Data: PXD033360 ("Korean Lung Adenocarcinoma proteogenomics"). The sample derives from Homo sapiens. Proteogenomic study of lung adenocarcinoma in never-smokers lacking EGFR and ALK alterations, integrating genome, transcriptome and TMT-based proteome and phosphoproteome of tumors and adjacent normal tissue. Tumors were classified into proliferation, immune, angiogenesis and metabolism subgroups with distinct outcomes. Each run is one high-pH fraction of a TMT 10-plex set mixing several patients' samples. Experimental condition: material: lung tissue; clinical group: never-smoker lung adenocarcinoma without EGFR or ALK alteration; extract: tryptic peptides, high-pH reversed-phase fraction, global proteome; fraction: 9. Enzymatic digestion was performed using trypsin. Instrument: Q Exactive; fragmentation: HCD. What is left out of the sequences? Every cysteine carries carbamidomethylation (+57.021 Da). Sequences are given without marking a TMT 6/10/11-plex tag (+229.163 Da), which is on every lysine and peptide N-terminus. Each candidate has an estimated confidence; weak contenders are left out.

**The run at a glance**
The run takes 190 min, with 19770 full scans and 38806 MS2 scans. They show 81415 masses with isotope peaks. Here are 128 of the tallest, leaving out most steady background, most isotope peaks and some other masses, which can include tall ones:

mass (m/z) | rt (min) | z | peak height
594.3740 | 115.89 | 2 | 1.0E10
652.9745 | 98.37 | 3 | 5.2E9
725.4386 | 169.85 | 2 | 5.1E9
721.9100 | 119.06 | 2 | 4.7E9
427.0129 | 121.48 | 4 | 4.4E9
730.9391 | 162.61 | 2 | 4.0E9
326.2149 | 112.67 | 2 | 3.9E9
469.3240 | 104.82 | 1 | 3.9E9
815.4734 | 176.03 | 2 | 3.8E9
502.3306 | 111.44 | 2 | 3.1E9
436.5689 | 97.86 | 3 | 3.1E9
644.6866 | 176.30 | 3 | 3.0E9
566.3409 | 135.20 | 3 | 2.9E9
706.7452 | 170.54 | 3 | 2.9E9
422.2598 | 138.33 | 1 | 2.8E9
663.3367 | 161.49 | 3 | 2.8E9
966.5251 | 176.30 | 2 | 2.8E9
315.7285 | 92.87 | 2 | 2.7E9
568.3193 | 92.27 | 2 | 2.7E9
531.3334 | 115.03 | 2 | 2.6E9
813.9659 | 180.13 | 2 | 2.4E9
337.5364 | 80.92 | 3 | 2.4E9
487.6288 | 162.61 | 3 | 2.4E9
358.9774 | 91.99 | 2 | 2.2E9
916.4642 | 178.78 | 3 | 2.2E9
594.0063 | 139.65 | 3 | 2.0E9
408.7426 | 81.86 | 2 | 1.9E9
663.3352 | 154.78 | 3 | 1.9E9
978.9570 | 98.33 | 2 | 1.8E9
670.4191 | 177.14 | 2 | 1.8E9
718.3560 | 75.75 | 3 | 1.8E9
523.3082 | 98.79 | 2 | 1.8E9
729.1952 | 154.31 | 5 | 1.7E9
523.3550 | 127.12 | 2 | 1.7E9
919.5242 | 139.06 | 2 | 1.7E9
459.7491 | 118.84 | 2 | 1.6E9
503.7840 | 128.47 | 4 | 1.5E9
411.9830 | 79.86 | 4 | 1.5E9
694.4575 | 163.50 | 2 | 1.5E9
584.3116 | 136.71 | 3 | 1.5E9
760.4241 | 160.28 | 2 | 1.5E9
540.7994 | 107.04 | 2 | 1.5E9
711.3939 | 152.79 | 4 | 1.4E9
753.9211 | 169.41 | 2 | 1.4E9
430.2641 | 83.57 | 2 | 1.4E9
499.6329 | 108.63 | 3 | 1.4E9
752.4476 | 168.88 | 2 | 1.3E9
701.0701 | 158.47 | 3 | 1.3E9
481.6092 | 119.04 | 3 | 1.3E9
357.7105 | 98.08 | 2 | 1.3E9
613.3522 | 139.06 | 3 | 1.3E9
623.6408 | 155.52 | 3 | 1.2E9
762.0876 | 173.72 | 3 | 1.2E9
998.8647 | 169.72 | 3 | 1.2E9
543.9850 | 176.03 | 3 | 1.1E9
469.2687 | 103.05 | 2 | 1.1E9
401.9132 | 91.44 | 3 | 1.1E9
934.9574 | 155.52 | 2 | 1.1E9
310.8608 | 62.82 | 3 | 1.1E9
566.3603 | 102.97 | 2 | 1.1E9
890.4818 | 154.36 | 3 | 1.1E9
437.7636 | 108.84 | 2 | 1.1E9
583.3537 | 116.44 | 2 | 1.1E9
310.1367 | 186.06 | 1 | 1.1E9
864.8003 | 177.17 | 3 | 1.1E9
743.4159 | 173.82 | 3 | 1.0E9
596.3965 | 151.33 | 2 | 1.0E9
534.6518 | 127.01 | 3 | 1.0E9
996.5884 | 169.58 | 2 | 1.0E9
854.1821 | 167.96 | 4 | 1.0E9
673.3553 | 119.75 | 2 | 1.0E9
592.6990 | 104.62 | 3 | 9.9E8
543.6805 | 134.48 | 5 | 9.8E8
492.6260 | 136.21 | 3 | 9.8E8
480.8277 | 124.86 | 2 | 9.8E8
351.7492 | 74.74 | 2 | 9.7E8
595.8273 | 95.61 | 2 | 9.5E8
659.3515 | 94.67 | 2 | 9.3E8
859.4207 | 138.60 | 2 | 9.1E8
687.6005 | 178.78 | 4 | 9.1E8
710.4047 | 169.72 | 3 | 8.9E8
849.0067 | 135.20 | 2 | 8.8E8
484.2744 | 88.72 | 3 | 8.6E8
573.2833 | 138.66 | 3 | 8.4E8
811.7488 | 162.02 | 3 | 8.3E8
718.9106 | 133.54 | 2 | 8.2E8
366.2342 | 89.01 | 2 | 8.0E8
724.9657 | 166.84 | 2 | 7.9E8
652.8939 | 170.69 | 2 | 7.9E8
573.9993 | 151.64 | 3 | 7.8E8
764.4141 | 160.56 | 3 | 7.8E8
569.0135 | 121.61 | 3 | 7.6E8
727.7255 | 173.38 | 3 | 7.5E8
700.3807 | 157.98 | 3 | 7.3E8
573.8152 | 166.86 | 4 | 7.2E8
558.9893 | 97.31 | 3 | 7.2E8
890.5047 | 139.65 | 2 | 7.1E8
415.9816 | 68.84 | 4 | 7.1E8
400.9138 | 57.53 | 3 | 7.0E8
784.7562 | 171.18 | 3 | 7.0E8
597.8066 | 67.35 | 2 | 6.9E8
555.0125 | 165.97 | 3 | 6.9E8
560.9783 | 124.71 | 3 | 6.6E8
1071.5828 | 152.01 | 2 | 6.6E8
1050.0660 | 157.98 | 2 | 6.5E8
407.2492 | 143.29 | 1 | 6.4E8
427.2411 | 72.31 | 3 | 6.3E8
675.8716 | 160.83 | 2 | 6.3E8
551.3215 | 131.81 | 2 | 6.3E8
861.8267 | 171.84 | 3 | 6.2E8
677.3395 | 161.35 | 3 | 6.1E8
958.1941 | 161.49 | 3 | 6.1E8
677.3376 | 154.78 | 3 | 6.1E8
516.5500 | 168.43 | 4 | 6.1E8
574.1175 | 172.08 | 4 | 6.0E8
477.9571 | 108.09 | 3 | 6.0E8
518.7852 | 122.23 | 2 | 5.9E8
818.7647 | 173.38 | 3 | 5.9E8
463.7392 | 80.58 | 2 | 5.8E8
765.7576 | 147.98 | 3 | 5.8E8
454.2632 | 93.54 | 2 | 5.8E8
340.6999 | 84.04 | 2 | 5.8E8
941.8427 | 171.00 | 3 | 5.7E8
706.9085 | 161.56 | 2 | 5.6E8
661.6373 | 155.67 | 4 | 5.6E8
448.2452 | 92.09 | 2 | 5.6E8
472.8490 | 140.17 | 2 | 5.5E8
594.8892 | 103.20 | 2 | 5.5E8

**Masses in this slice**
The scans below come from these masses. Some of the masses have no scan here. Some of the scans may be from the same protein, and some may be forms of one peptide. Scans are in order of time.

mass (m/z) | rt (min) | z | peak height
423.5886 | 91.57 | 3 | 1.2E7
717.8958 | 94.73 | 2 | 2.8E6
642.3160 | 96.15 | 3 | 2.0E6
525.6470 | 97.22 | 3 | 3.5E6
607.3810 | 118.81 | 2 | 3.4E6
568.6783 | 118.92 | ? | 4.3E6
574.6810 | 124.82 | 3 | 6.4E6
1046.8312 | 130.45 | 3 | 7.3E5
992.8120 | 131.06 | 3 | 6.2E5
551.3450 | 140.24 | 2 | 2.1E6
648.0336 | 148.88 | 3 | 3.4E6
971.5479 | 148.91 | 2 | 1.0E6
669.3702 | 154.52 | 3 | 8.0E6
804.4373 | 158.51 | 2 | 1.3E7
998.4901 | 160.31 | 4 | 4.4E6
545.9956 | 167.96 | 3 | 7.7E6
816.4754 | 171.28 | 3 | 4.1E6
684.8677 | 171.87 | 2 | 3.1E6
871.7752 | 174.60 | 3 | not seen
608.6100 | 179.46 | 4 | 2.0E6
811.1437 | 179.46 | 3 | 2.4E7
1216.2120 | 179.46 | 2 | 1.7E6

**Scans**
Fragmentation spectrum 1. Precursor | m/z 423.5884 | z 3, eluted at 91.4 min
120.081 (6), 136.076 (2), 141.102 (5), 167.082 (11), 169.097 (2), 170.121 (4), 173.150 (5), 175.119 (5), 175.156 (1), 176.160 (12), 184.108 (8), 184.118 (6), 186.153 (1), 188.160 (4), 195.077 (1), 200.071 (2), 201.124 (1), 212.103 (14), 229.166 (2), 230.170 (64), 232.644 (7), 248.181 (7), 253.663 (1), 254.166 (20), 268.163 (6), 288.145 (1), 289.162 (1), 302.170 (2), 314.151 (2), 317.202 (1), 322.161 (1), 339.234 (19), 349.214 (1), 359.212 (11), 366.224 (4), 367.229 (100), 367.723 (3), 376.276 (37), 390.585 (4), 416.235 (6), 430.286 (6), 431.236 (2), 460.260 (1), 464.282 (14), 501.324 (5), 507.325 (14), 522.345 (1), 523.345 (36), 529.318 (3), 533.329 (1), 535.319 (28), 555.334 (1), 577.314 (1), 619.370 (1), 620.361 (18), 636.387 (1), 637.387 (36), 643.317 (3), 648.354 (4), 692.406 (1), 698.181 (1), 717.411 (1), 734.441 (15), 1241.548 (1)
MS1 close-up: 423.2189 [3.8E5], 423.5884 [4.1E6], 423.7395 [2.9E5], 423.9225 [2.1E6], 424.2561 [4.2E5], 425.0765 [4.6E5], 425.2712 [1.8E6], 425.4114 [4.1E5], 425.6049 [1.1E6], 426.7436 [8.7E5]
Marked peaks: 376.276 is y1, 523.345 is y2, 637.387 is y3, 734.441 is y4, 367.723 is y4++, 367.229 is b1, 184.118 is b1++, 464.282 is b2, 232.644 is b2++, 535.319 is b3, 268.163 is b3++, 253.663 is y2-NH3++, 620.361 is y3-NH3, 717.411 is y4-NH3, 359.212 is y4-NH3++, 339.234 is a1, 507.325 is a3, 141.102 is int(PA-CO), 169.097 is int(PA), 184.108 is int(PN-CO), 212.103 is int(PN), 120.081 is immonium F, 230.170 is tag ion
Leading candidate: HPAPNFK
How sure: 98%

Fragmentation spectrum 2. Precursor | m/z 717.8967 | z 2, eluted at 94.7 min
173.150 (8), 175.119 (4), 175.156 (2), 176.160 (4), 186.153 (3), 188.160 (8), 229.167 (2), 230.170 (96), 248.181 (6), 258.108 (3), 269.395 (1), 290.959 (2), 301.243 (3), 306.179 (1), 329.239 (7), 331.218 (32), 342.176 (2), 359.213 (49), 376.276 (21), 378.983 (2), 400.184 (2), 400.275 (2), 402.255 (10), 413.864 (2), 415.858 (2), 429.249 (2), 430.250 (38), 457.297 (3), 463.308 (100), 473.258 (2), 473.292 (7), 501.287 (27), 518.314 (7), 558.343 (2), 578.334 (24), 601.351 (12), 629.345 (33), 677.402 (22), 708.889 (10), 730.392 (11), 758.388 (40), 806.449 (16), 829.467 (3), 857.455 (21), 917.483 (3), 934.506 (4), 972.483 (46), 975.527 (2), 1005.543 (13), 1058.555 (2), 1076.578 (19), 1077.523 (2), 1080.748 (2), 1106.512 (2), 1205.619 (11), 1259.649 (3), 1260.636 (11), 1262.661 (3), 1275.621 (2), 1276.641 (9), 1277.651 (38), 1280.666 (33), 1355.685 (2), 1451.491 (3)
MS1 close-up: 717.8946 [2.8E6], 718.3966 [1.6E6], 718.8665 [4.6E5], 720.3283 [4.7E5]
Marked peaks: 376.276 is y1, 463.308 is y2, 578.334 is y3, 677.402 is y4, 806.449 is y5, 934.506 is y6, 1005.543 is y7, 1076.578 is y8, 359.213 is b1, 430.250 is b2, 501.287 is b3, 629.345 is b4, 758.388 is b5, 857.455 is b6, 972.483 is b7, 917.483 is y6-NH3, 331.218 is a1, 402.255 is a2, 473.292 is a3, 601.351 is a4, 730.392 is a5, 829.467 is a6, 708.889 is precursor-H2O++, 258.108 is int(QE), 400.184 is int(AAQE), 230.170 is tag ion
Leading candidate: EAAQEVDSK
How sure: 99%

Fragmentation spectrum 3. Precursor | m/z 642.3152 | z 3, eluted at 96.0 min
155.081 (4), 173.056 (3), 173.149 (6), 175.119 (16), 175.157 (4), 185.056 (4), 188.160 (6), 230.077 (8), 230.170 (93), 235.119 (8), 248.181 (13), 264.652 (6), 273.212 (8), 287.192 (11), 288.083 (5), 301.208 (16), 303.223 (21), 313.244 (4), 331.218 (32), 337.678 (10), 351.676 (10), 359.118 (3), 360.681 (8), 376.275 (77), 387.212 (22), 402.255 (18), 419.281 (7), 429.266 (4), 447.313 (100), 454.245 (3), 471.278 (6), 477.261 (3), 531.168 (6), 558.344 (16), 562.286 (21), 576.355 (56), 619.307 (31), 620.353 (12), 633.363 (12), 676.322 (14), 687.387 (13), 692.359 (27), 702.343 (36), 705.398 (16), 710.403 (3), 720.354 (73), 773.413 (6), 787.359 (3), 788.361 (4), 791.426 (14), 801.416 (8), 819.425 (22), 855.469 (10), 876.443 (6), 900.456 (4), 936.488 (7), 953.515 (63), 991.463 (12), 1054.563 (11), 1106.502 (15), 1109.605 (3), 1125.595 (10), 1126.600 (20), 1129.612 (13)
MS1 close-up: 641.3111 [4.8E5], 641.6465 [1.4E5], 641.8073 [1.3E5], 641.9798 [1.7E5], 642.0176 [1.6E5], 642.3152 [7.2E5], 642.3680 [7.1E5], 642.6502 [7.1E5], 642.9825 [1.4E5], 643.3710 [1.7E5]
Marked peaks: 376.275 is y1, 447.313 is y2, 576.355 is y3, 705.398 is y4, 301.208 is b1, 402.255 is b2, 562.286 is b3, 619.307 is b4, 720.354 is b5, 819.425 is b6, 876.443 is b7, 991.463 is b8, 1106.502 is b9, 558.344 is y3-H2O, 687.387 is y4-H2O, 702.343 is b5-H2O, 801.416 is b6-H2O, 273.212 is a1, 692.359 is a5, 791.426 is a6, 173.056 is int(GD), 230.077 is int(DN), 288.083 is int(GDD), 359.118 is int(DNE), 230.170 is tag ion
Leading candidate: ATCGTVGDDNEEAK
How sure: 99%

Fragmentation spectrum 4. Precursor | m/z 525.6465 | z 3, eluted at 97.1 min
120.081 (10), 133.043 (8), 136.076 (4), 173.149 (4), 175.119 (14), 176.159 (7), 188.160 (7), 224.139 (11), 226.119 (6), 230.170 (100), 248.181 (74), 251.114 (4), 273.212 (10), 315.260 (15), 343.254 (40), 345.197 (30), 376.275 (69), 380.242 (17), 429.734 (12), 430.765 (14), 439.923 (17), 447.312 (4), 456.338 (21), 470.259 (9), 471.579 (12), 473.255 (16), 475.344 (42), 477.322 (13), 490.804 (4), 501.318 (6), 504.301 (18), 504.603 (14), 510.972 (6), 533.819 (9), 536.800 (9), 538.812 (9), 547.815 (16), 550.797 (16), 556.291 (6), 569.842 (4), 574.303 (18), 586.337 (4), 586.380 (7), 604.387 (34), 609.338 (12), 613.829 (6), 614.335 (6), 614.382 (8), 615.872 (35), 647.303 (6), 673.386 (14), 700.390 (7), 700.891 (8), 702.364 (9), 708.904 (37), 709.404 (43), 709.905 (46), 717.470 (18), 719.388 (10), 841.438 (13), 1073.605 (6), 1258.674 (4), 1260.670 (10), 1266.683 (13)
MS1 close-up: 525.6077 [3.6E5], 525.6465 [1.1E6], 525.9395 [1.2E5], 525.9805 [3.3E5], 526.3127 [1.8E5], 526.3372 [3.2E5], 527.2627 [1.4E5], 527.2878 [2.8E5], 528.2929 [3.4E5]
Marked peaks: 376.275 is y1, 475.344 is y2, 604.387 is y3, 717.470 is y4, 501.318 is y6++, 615.872 is y8++, 345.197 is b1, 473.255 is b2, 574.303 is b3, 702.364 is b4, 429.734 is b5++, 550.797 is b7++, 586.380 is y3-H2O, 556.291 is b3-H2O, 841.438 is b5-NH3, 230.170 is tag ion
Leading candidate: DQTQRLEVK
How sure: 99%

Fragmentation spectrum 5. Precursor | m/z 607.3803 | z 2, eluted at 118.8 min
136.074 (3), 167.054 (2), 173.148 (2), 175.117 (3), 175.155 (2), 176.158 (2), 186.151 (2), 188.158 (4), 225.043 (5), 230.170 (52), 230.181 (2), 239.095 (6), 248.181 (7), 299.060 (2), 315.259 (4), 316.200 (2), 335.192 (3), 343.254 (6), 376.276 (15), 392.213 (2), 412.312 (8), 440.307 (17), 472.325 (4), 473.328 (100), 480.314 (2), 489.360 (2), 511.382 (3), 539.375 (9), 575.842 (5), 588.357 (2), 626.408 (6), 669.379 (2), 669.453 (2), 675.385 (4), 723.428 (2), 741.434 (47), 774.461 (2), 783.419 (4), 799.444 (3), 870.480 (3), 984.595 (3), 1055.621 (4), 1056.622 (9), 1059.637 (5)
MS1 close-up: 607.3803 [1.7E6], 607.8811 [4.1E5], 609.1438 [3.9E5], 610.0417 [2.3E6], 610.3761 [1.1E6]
Marked peaks: 376.276 is y1, 473.328 is y2, 588.357 is y3, 675.385 is y4, 774.461 is y5, 440.307 is b2, 539.375 is b3, 626.408 is b4, 741.434 is b5, 723.428 is b5-H2O, 412.312 is a2, 511.382 is a3, 230.170 is tag ion
Leading candidate: PLVSDPK
How sure: 98%

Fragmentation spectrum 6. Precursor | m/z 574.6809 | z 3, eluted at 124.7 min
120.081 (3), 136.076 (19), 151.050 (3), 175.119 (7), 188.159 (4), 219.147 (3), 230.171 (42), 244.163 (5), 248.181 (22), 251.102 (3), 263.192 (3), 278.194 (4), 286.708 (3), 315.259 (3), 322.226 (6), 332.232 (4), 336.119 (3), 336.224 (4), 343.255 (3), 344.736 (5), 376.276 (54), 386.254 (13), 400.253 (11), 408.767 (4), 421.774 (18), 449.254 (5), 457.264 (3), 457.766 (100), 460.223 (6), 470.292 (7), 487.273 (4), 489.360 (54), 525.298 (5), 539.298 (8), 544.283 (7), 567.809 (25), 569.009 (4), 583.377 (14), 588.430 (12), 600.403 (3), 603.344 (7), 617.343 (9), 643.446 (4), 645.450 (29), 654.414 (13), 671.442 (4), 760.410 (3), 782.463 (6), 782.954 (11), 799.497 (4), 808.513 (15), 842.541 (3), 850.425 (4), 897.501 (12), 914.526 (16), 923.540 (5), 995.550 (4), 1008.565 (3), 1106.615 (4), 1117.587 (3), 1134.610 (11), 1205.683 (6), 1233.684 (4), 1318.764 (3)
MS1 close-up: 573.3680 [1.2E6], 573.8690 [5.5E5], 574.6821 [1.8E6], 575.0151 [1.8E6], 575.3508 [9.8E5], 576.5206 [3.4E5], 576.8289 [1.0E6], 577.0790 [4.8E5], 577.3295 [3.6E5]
Marked peaks: 376.276 is y1, 489.360 is y2, 588.430 is y3, 645.450 is y4, 808.513 is y5, 923.540 is y6, 244.163 is b2++, 600.403 is b3, 671.442 is b4, 336.224 is b4++, 799.497 is b5, 400.253 is b5++, 914.526 is b6, 457.766 is b6++, 539.298 is b7++, 1134.610 is b8, 567.809 is b8++, 1233.684 is b9, 617.343 is b9++, 1318.764 is y10-H2O, 470.292 is b2-NH3, 583.377 is b3-NH3, 654.414 is b4-NH3, 897.501 is b6-NH3, 449.254 is b6-NH3++, 1117.587 is b8-NH3, 643.446 is a4, 1106.615 is a8, 1205.683 is a9, 569.009 is precursor-NH3+++, 336.119 is int(DYG), 136.076 is immonium Y, 230.171 is tag ion
Leading candidate: RTIAQDYGVLK
How sure: 99%

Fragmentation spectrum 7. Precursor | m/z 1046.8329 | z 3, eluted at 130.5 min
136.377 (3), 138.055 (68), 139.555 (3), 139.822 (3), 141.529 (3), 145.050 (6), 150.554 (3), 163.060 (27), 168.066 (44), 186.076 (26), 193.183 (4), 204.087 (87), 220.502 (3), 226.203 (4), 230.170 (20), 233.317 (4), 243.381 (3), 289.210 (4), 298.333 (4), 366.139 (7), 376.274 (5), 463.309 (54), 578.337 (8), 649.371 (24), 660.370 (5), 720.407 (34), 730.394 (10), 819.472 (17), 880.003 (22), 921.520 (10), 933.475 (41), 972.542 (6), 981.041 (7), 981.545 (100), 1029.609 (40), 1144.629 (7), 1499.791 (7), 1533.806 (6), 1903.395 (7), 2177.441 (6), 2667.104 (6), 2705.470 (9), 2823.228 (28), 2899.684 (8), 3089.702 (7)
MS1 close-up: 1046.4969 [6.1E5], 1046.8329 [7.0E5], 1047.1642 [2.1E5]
Marked peaks: 376.274 is y1, 463.309 is y2, 578.337 is y3, 649.371 is y4, 720.407 is y5, 819.472 is y6, 1029.609 is y8, 1144.629 is y9, 730.394 is b5, 138.055 is HexNAc fragment oxonium, 168.066 is HexNAc-2H2O oxonium, 186.076 is HexNAc-H2O oxonium, 204.087 is HexNAc oxonium, 366.139 is HexHexNAc oxonium, 880.003 is Y0++, 981.545 is Y1++, 230.170 is tag ion
Leading candidate: LN[Glycan:HexNAc2Hex6]GTDPIVAADSK isolated at M+1
How sure: 90%

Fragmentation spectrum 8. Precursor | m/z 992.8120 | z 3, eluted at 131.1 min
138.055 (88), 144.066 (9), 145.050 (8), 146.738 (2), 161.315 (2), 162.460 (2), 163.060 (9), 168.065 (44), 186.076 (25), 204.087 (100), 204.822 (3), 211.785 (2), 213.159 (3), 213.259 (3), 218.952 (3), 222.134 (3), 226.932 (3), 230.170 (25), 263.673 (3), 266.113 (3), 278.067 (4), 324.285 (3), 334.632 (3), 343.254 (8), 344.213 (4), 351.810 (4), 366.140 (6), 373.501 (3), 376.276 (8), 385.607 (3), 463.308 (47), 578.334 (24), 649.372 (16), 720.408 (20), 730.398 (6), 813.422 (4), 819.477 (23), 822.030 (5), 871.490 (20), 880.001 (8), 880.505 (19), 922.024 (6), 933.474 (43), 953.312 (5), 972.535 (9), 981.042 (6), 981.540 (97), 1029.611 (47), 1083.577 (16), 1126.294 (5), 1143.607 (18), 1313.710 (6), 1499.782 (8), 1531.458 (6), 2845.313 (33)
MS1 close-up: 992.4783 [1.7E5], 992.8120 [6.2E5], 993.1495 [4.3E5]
Marked peaks: 376.276 is y1, 463.308 is y2, 578.334 is y3, 649.372 is y4, 720.408 is y5, 819.477 is y6, 1029.611 is y8, 343.254 is b1, 730.398 is b5, 138.055 is HexNAc fragment oxonium, 144.066 is HexNAc fragment oxonium, 168.065 is HexNAc-2H2O oxonium, 186.076 is HexNAc-H2O oxonium, 204.087 is HexNAc oxonium, 366.140 is HexHexNAc oxonium, 880.001 is Y0++, 981.540 is Y1++, 213.159 is int(IV), 230.170 is tag ion, 880.505 is Y0++ isotope
Leading candidate: LN[Glycan:HexNAc2Hex5]GTDPIVAADSK isolated at M+1
How sure: 90%

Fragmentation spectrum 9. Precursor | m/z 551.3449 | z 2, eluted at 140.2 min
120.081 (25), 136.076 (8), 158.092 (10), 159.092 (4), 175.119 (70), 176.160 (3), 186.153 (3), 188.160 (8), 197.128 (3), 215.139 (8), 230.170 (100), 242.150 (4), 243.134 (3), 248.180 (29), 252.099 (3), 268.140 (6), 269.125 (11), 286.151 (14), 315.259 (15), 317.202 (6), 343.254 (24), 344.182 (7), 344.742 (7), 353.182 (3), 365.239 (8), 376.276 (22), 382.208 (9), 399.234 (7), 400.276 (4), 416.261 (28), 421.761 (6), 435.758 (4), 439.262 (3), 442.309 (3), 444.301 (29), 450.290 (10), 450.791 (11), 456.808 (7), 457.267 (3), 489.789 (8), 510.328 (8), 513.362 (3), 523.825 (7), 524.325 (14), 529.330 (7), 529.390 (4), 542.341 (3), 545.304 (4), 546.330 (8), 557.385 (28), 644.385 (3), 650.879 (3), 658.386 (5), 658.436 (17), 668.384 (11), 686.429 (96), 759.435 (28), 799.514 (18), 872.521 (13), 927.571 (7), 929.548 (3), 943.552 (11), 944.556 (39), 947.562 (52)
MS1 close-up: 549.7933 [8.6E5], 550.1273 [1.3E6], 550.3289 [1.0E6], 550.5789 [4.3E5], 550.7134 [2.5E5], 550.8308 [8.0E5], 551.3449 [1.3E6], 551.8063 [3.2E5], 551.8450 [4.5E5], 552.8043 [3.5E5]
Marked peaks: 175.119 is y1, 416.261 is y3, 545.304 is y4, 658.386 is y5, 759.435 is y6, 343.254 is b1, 444.301 is b2, 557.385 is b3, 686.429 is b4, 799.514 is b5, 927.571 is b6, 158.092 is y1-NH3, 286.151 is y2-NH3, 399.234 is y3-NH3, 315.259 is a1, 529.390 is a3, 658.436 is a4, 542.341 is precursor-H2O++, 197.128 is int(TL-H2O), 215.139 is int(TL), 242.150 is int(LQ), 243.134 is int(LE), 344.182 is int(TLE), 457.267 is int(TLEL), 230.170 is tag ion
Leading candidate: LTLELQR
How sure: 99%

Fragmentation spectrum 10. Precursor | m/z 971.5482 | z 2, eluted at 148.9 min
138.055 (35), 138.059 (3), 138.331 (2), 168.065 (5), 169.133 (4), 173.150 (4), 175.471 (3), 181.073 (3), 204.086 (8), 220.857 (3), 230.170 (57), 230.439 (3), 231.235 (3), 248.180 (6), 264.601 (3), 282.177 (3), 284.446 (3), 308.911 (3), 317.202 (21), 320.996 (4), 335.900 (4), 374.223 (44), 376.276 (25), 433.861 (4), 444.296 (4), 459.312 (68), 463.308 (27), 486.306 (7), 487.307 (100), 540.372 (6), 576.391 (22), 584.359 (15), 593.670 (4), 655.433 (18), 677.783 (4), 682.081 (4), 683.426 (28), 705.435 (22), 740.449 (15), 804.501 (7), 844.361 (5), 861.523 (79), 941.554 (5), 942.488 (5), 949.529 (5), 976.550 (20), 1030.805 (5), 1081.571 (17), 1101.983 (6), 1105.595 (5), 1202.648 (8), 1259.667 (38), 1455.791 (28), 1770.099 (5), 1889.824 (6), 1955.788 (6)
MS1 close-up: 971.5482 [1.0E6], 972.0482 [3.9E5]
Marked peaks: 376.276 is y1, 463.308 is y2, 576.391 is y3, 705.435 is y4, 804.501 is y5, 861.523 is y6, 976.550 is y7, 1105.595 is y8, 1202.648 is y9, 1259.667 is y10, 1455.791 is y12, 317.202 is b1, 374.223 is b2, 487.307 is b3, 584.359 is b4, 683.426 is b5, 740.449 is b6, 1081.571 is b9, 459.312 is a3, 655.433 is a5, 230.170 is tag ion
Leading candidate: SGLPVGPEN[Deamidated]GVELSK
How sure: 99%

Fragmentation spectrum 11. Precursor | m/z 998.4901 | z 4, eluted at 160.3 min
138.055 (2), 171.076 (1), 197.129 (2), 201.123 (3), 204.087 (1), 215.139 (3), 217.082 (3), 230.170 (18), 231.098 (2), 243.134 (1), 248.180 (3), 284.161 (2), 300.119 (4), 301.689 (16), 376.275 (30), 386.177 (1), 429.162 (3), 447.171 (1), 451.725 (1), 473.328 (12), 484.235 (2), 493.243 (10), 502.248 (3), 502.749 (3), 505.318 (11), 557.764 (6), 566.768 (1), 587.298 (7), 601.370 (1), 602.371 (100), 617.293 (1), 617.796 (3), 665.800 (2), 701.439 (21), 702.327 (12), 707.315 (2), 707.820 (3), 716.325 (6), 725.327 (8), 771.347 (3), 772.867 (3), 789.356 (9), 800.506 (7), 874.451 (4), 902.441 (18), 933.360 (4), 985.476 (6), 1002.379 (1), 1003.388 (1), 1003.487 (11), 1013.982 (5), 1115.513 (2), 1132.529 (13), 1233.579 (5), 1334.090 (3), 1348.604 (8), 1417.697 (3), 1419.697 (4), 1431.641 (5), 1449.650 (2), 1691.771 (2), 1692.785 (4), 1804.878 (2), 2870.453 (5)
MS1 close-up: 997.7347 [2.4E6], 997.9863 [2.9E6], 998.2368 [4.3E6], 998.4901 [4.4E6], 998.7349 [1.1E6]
Marked peaks: 376.275 is y1, 505.318 is y2, 602.371 is y3, 301.689 is y3++, 701.439 is y4, 800.506 is y5, 587.298 is b3, 702.327 is b4, 789.356 is b5, 902.441 is b6, 1003.487 is b7, 1132.529 is b8, 1233.579 is b9, 1348.604 is b10, 1449.650 is b11, 1691.771 is b13, 1804.878 is b14, 771.347 is b5-H2O, 985.476 is b7-H2O, 1115.513 is b8-NH3, 1431.641 is b11-H2O, 874.451 is a6, 197.129 is int(VP), 201.123 is int(SL), 215.139 is int(LT), 217.082 is int(TD), 231.098 is int(TE), 243.134 is int(LE), 447.171 is int(TETD), 230.170 is tag ion, 1692.785 is b13 isotope
Leading candidate: NQDDSLTETDTLEITDQDM[Oxidation]FGDASTSLVVPEK isolated at M+2
How sure: 90%

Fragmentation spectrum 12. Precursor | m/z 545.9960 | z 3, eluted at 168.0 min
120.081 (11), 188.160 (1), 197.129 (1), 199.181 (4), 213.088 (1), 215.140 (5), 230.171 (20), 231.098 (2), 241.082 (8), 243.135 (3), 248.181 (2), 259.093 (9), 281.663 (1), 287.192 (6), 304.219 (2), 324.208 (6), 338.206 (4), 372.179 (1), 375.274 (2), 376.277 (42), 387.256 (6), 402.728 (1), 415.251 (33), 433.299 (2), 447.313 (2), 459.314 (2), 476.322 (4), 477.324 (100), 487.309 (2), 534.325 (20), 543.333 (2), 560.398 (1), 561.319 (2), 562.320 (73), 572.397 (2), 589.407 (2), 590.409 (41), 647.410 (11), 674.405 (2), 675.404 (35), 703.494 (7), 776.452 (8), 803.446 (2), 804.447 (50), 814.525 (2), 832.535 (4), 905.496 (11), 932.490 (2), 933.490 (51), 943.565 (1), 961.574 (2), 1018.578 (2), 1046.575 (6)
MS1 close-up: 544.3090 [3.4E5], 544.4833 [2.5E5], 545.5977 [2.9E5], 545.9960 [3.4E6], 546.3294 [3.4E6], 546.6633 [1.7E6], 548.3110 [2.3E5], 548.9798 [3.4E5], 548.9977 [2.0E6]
Marked peaks: 376.277 is y1, 477.324 is y2, 590.409 is y3, 703.494 is y4, 832.535 is y5, 961.574 is y6, 287.192 is b1, 415.251 is b2, 562.320 is b3, 675.404 is b4, 804.447 is b5, 933.490 is b6, 1046.575 is b7, 459.314 is y2-H2O, 572.397 is y3-H2O, 814.525 is y5-H2O, 943.565 is y6-H2O, 387.256 is a2, 534.325 is a3, 647.410 is a4, 776.452 is a5, 905.496 is a6, 1018.578 is a7, 197.129 is int(IT-H2O), 215.140 is int(IT), 231.098 is int(EE-CO), 241.082 is int(EE-H2O), 243.135 is int(IE), 259.093 is int(EE), 372.179 is int(IEE), 120.081 is immonium F, 230.171 is tag ion
Leading candidate: GQFIEELITK
How sure: 99%

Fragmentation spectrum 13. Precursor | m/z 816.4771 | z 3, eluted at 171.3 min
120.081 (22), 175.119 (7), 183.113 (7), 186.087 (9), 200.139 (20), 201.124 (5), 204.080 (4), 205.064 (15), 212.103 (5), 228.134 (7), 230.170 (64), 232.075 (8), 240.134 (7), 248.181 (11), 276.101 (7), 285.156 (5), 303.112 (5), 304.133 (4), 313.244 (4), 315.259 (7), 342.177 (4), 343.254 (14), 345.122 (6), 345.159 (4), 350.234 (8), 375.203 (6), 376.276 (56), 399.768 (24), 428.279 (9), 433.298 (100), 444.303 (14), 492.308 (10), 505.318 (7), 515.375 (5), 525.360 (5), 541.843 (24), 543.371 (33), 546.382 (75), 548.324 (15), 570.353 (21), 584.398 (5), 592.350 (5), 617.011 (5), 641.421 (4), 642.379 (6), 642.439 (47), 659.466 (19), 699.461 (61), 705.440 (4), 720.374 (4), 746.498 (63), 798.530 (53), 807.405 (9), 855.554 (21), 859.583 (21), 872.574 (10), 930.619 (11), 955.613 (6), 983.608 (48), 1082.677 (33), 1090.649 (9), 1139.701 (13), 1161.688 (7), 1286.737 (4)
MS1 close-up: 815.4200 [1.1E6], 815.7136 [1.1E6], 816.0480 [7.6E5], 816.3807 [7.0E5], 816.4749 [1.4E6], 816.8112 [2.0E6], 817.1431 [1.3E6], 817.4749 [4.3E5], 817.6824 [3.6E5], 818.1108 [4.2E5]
Marked peaks: 376.276 is y1, 433.298 is y2, 546.382 is y3, 659.466 is y4, 746.498 is y5, 859.583 is y6, 930.619 is y7, 1090.649 is y8, 1161.688 is y9, 343.254 is b1, 444.303 is b2, 543.371 is b3, 642.439 is b4, 699.461 is b5, 798.530 is b6, 855.554 is b7, 983.608 is b8, 1082.677 is b9, 1139.701 is b10, 1286.737 is b11, 525.360 is b3-H2O, 315.259 is a1, 515.375 is a3, 955.613 is a8, 183.113 is int(TV-H2O), 186.087 is int(GQ), 200.139 is int(QV-CO), 201.124 is int(TV), 204.080 is int(AC-CO), 205.064 is int(GM[Oxidation]), 228.134 is int(QV), 232.075 is int(AC), 276.101 is int(GM[Oxidation]A), 285.156 is int(VGQ), 303.112 is int(ACA), 304.133 is int(VGM[Oxidation]), 342.177 is int(GVGQ), 345.159 is int(CAI), 230.170 is tag ion
Leading candidate: ITVVGVGQVGM[Oxidation]ACAISILGK
How sure: 99%

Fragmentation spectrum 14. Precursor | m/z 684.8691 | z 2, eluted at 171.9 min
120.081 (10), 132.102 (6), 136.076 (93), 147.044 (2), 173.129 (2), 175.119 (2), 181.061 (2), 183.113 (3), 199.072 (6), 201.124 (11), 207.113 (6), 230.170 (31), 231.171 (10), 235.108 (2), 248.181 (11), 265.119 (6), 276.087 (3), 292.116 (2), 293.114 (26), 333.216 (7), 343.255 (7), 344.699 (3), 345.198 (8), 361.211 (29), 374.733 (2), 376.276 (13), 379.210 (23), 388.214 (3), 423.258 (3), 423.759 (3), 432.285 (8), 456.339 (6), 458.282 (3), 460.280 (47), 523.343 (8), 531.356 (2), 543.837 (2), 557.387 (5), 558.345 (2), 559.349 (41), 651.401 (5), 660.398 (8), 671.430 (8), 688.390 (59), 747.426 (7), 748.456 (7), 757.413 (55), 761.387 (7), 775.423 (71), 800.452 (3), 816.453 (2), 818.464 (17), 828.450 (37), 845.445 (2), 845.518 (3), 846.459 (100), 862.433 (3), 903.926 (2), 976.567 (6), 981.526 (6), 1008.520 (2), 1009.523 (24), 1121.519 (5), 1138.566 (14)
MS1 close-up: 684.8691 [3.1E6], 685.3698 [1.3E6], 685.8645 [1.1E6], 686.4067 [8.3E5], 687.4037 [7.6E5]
Marked peaks: 132.102 is y1, 231.171 is y2, 1008.520 is y9, 361.211 is b1, 460.280 is b2, 559.349 is b3, 688.390 is b4, 775.423 is b5, 846.459 is b6, 1009.523 is b7, 1138.566 is b8, 757.413 is b5-H2O, 828.450 is b6-H2O, 333.216 is a1, 432.285 is a2, 531.356 is a3, 660.398 is a4, 747.426 is a5, 818.464 is a6, 981.526 is a7, 207.113 is int(AY-CO), 235.108 is int(AY), 265.119 is int(YE-CO), 293.114 is int(YE), 136.076 is immonium Y, 230.170 is tag ion
Leading candidate: MVVESAYEVI
How sure: 99%

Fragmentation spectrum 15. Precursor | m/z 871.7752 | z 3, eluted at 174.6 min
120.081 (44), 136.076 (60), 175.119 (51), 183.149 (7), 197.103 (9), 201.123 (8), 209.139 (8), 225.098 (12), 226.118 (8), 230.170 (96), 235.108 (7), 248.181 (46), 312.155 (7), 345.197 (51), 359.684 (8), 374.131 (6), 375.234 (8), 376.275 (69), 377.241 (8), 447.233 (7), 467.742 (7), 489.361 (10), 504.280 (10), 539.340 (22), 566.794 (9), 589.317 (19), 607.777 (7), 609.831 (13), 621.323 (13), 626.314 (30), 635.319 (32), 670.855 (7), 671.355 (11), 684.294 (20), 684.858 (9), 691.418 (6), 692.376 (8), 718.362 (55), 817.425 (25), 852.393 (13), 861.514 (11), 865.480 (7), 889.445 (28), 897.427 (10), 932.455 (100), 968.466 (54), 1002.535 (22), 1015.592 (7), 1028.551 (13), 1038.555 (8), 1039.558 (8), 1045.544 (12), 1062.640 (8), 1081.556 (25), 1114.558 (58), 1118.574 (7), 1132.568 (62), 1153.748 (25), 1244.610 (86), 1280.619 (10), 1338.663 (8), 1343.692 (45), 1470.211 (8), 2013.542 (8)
Marked peaks: 175.119 is y1, 375.234 is y3, 504.280 is y4, 897.427 is y7, 968.466 is y8, 1081.556 is y9, 1244.610 is y10, 1343.692 is y11, 345.197 is b1, 589.317 is b3, 718.362 is b4, 817.425 is b5, 932.455 is b6, 1045.544 is b7, 1132.568 is b8, 635.319 is b9++, 684.858 is b10++, 889.445 is y15-H2O++, 1114.558 is b8-H2O, 626.314 is b9-H2O++, 197.103 is int(SH-CO), 201.123 is int(LS), 225.098 is int(SH), 235.108 is int(AY), 120.081 is immonium F, 136.076 is immonium Y, 230.170 is tag ion
Leading candidate: DPFEVDLSHVYLAYTEESLR isolated at M+1
How sure: 99%

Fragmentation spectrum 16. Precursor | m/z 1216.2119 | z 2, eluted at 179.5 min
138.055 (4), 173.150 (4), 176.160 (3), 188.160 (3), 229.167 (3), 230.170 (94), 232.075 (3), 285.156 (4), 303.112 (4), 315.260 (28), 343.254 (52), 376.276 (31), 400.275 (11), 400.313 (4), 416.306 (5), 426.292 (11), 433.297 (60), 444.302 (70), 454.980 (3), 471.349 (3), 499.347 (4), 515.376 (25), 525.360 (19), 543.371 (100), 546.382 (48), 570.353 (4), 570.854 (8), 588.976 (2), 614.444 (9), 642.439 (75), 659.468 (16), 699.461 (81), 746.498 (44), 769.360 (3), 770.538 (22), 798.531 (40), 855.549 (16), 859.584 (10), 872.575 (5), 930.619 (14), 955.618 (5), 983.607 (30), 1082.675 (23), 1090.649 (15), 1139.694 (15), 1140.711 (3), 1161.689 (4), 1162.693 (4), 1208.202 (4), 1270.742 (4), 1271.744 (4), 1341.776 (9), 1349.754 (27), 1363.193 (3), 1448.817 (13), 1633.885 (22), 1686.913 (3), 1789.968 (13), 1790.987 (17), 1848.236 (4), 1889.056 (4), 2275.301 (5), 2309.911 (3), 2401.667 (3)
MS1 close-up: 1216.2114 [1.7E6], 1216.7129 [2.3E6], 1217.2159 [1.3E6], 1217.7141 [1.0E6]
Compared with scan 13, this peptide measures about 16.00 Da lighter. The peaks in common include that scan's y2, y3, y4, y5, y6, y7, y8 and y9. Moved by the same mass: that scan's b11 to 1270.742.
Marked peaks: 376.276 is y1, 433.297 is y2, 546.382 is y3, 659.468 is y4, 746.498 is y5, 859.584 is y6, 930.619 is y7, 1090.649 is y8, 1161.689 is y9, 1349.754 is y11, 1448.817 is y12, 1633.885 is y14, 1889.056 is y17, 343.254 is b1, 444.302 is b2, 543.371 is b3, 642.439 is b4, 699.461 is b5, 798.531 is b6, 855.549 is b7, 983.607 is b8, 1082.675 is b9, 1139.694 is b10, 1270.742 is b11, 1341.776 is b12, 426.292 is b2-H2O, 525.360 is b3-H2O, 315.260 is a1, 416.306 is a2, 515.376 is a3, 614.444 is a4, 770.538 is a6, 955.618 is a8, 232.075 is int(AC), 285.156 is int(VGQ), 303.112 is int(ACA), 230.170 is tag ion, 1162.693 is y9 isotope, 1271.744 is b11 isotope
Leading candidate: ITVVGVGQVGMACAISILGK
How sure: 99%

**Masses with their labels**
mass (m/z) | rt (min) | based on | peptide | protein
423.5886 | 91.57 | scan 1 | HPAPNFK | PRDX1
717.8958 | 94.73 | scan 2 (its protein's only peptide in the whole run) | EAAQEVDSK | SULF1 (rests on one peptide)
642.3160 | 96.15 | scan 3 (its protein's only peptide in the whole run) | ATCGTVGDDNEEAK | COIL (rests on one peptide)
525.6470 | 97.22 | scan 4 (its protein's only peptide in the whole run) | DQTQRLEVK | KIF3A (rests on one peptide)
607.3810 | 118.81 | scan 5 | PLVSDPK | PRDX1
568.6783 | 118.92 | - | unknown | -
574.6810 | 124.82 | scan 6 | RTIAQDYGVLK | PRDX1
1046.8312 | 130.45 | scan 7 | LN[Glycan:HexNAc2Hex6]GTDPIVAADSK isolated at M+1 | LRP1
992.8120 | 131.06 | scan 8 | LN[Glycan:HexNAc2Hex5]GTDPIVAADSK isolated at M+1 | LRP1
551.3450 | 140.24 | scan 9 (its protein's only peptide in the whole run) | LTLELQR | MB21D2 (rests on one peptide)
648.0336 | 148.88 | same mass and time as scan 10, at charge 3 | SGLPVGPEN[Deamidated]GVELSK | SRPRA
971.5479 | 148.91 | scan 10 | SGLPVGPEN[Deamidated]GVELSK | SRPRA
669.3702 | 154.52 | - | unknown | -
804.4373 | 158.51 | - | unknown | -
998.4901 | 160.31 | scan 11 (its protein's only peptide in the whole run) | NQDDSLTETDTLEITDQDM[Oxidation]FGDASTSLVVPEK isolated at M+2 | PACS1 (rests on one peptide)
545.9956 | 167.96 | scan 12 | GQFIEELITK | TRIP4
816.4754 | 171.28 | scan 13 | ITVVGVGQVGM[Oxidation]ACAISILGK | LDHB
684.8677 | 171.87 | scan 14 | MVVESAYEVI | LDHB
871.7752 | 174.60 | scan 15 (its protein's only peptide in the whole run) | DPFEVDLSHVYLAYTEESLR isolated at M+1 | KIF3A (rests on one peptide)
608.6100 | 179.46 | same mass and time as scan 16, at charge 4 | ITVVGVGQVGMACAISILGK | LDHB
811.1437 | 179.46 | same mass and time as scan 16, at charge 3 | ITVVGVGQVGMACAISILGK | LDHB
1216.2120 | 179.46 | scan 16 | ITVVGVGQVGMACAISILGK | LDHB

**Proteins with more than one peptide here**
- Scans 1, 5 and 6: 3 peptides of Peroxiredoxin-1 (PRDX1, Q06830). These scans cover residues 10-16 and 103-120 of its 199 residues.
- Scans 4 and 15: 2 peptides of Kinesin-like protein KIF3A (KIF3A, Q9Y496). These scans cover residues 164-172 and 642-661 of its 699 residues.
- Scans 13, 14 and 16: 2 peptides of L-lactate dehydrogenase B chain (LDHB, P07195). These scans cover residues 24-43 and 234-243 of its 334 residues.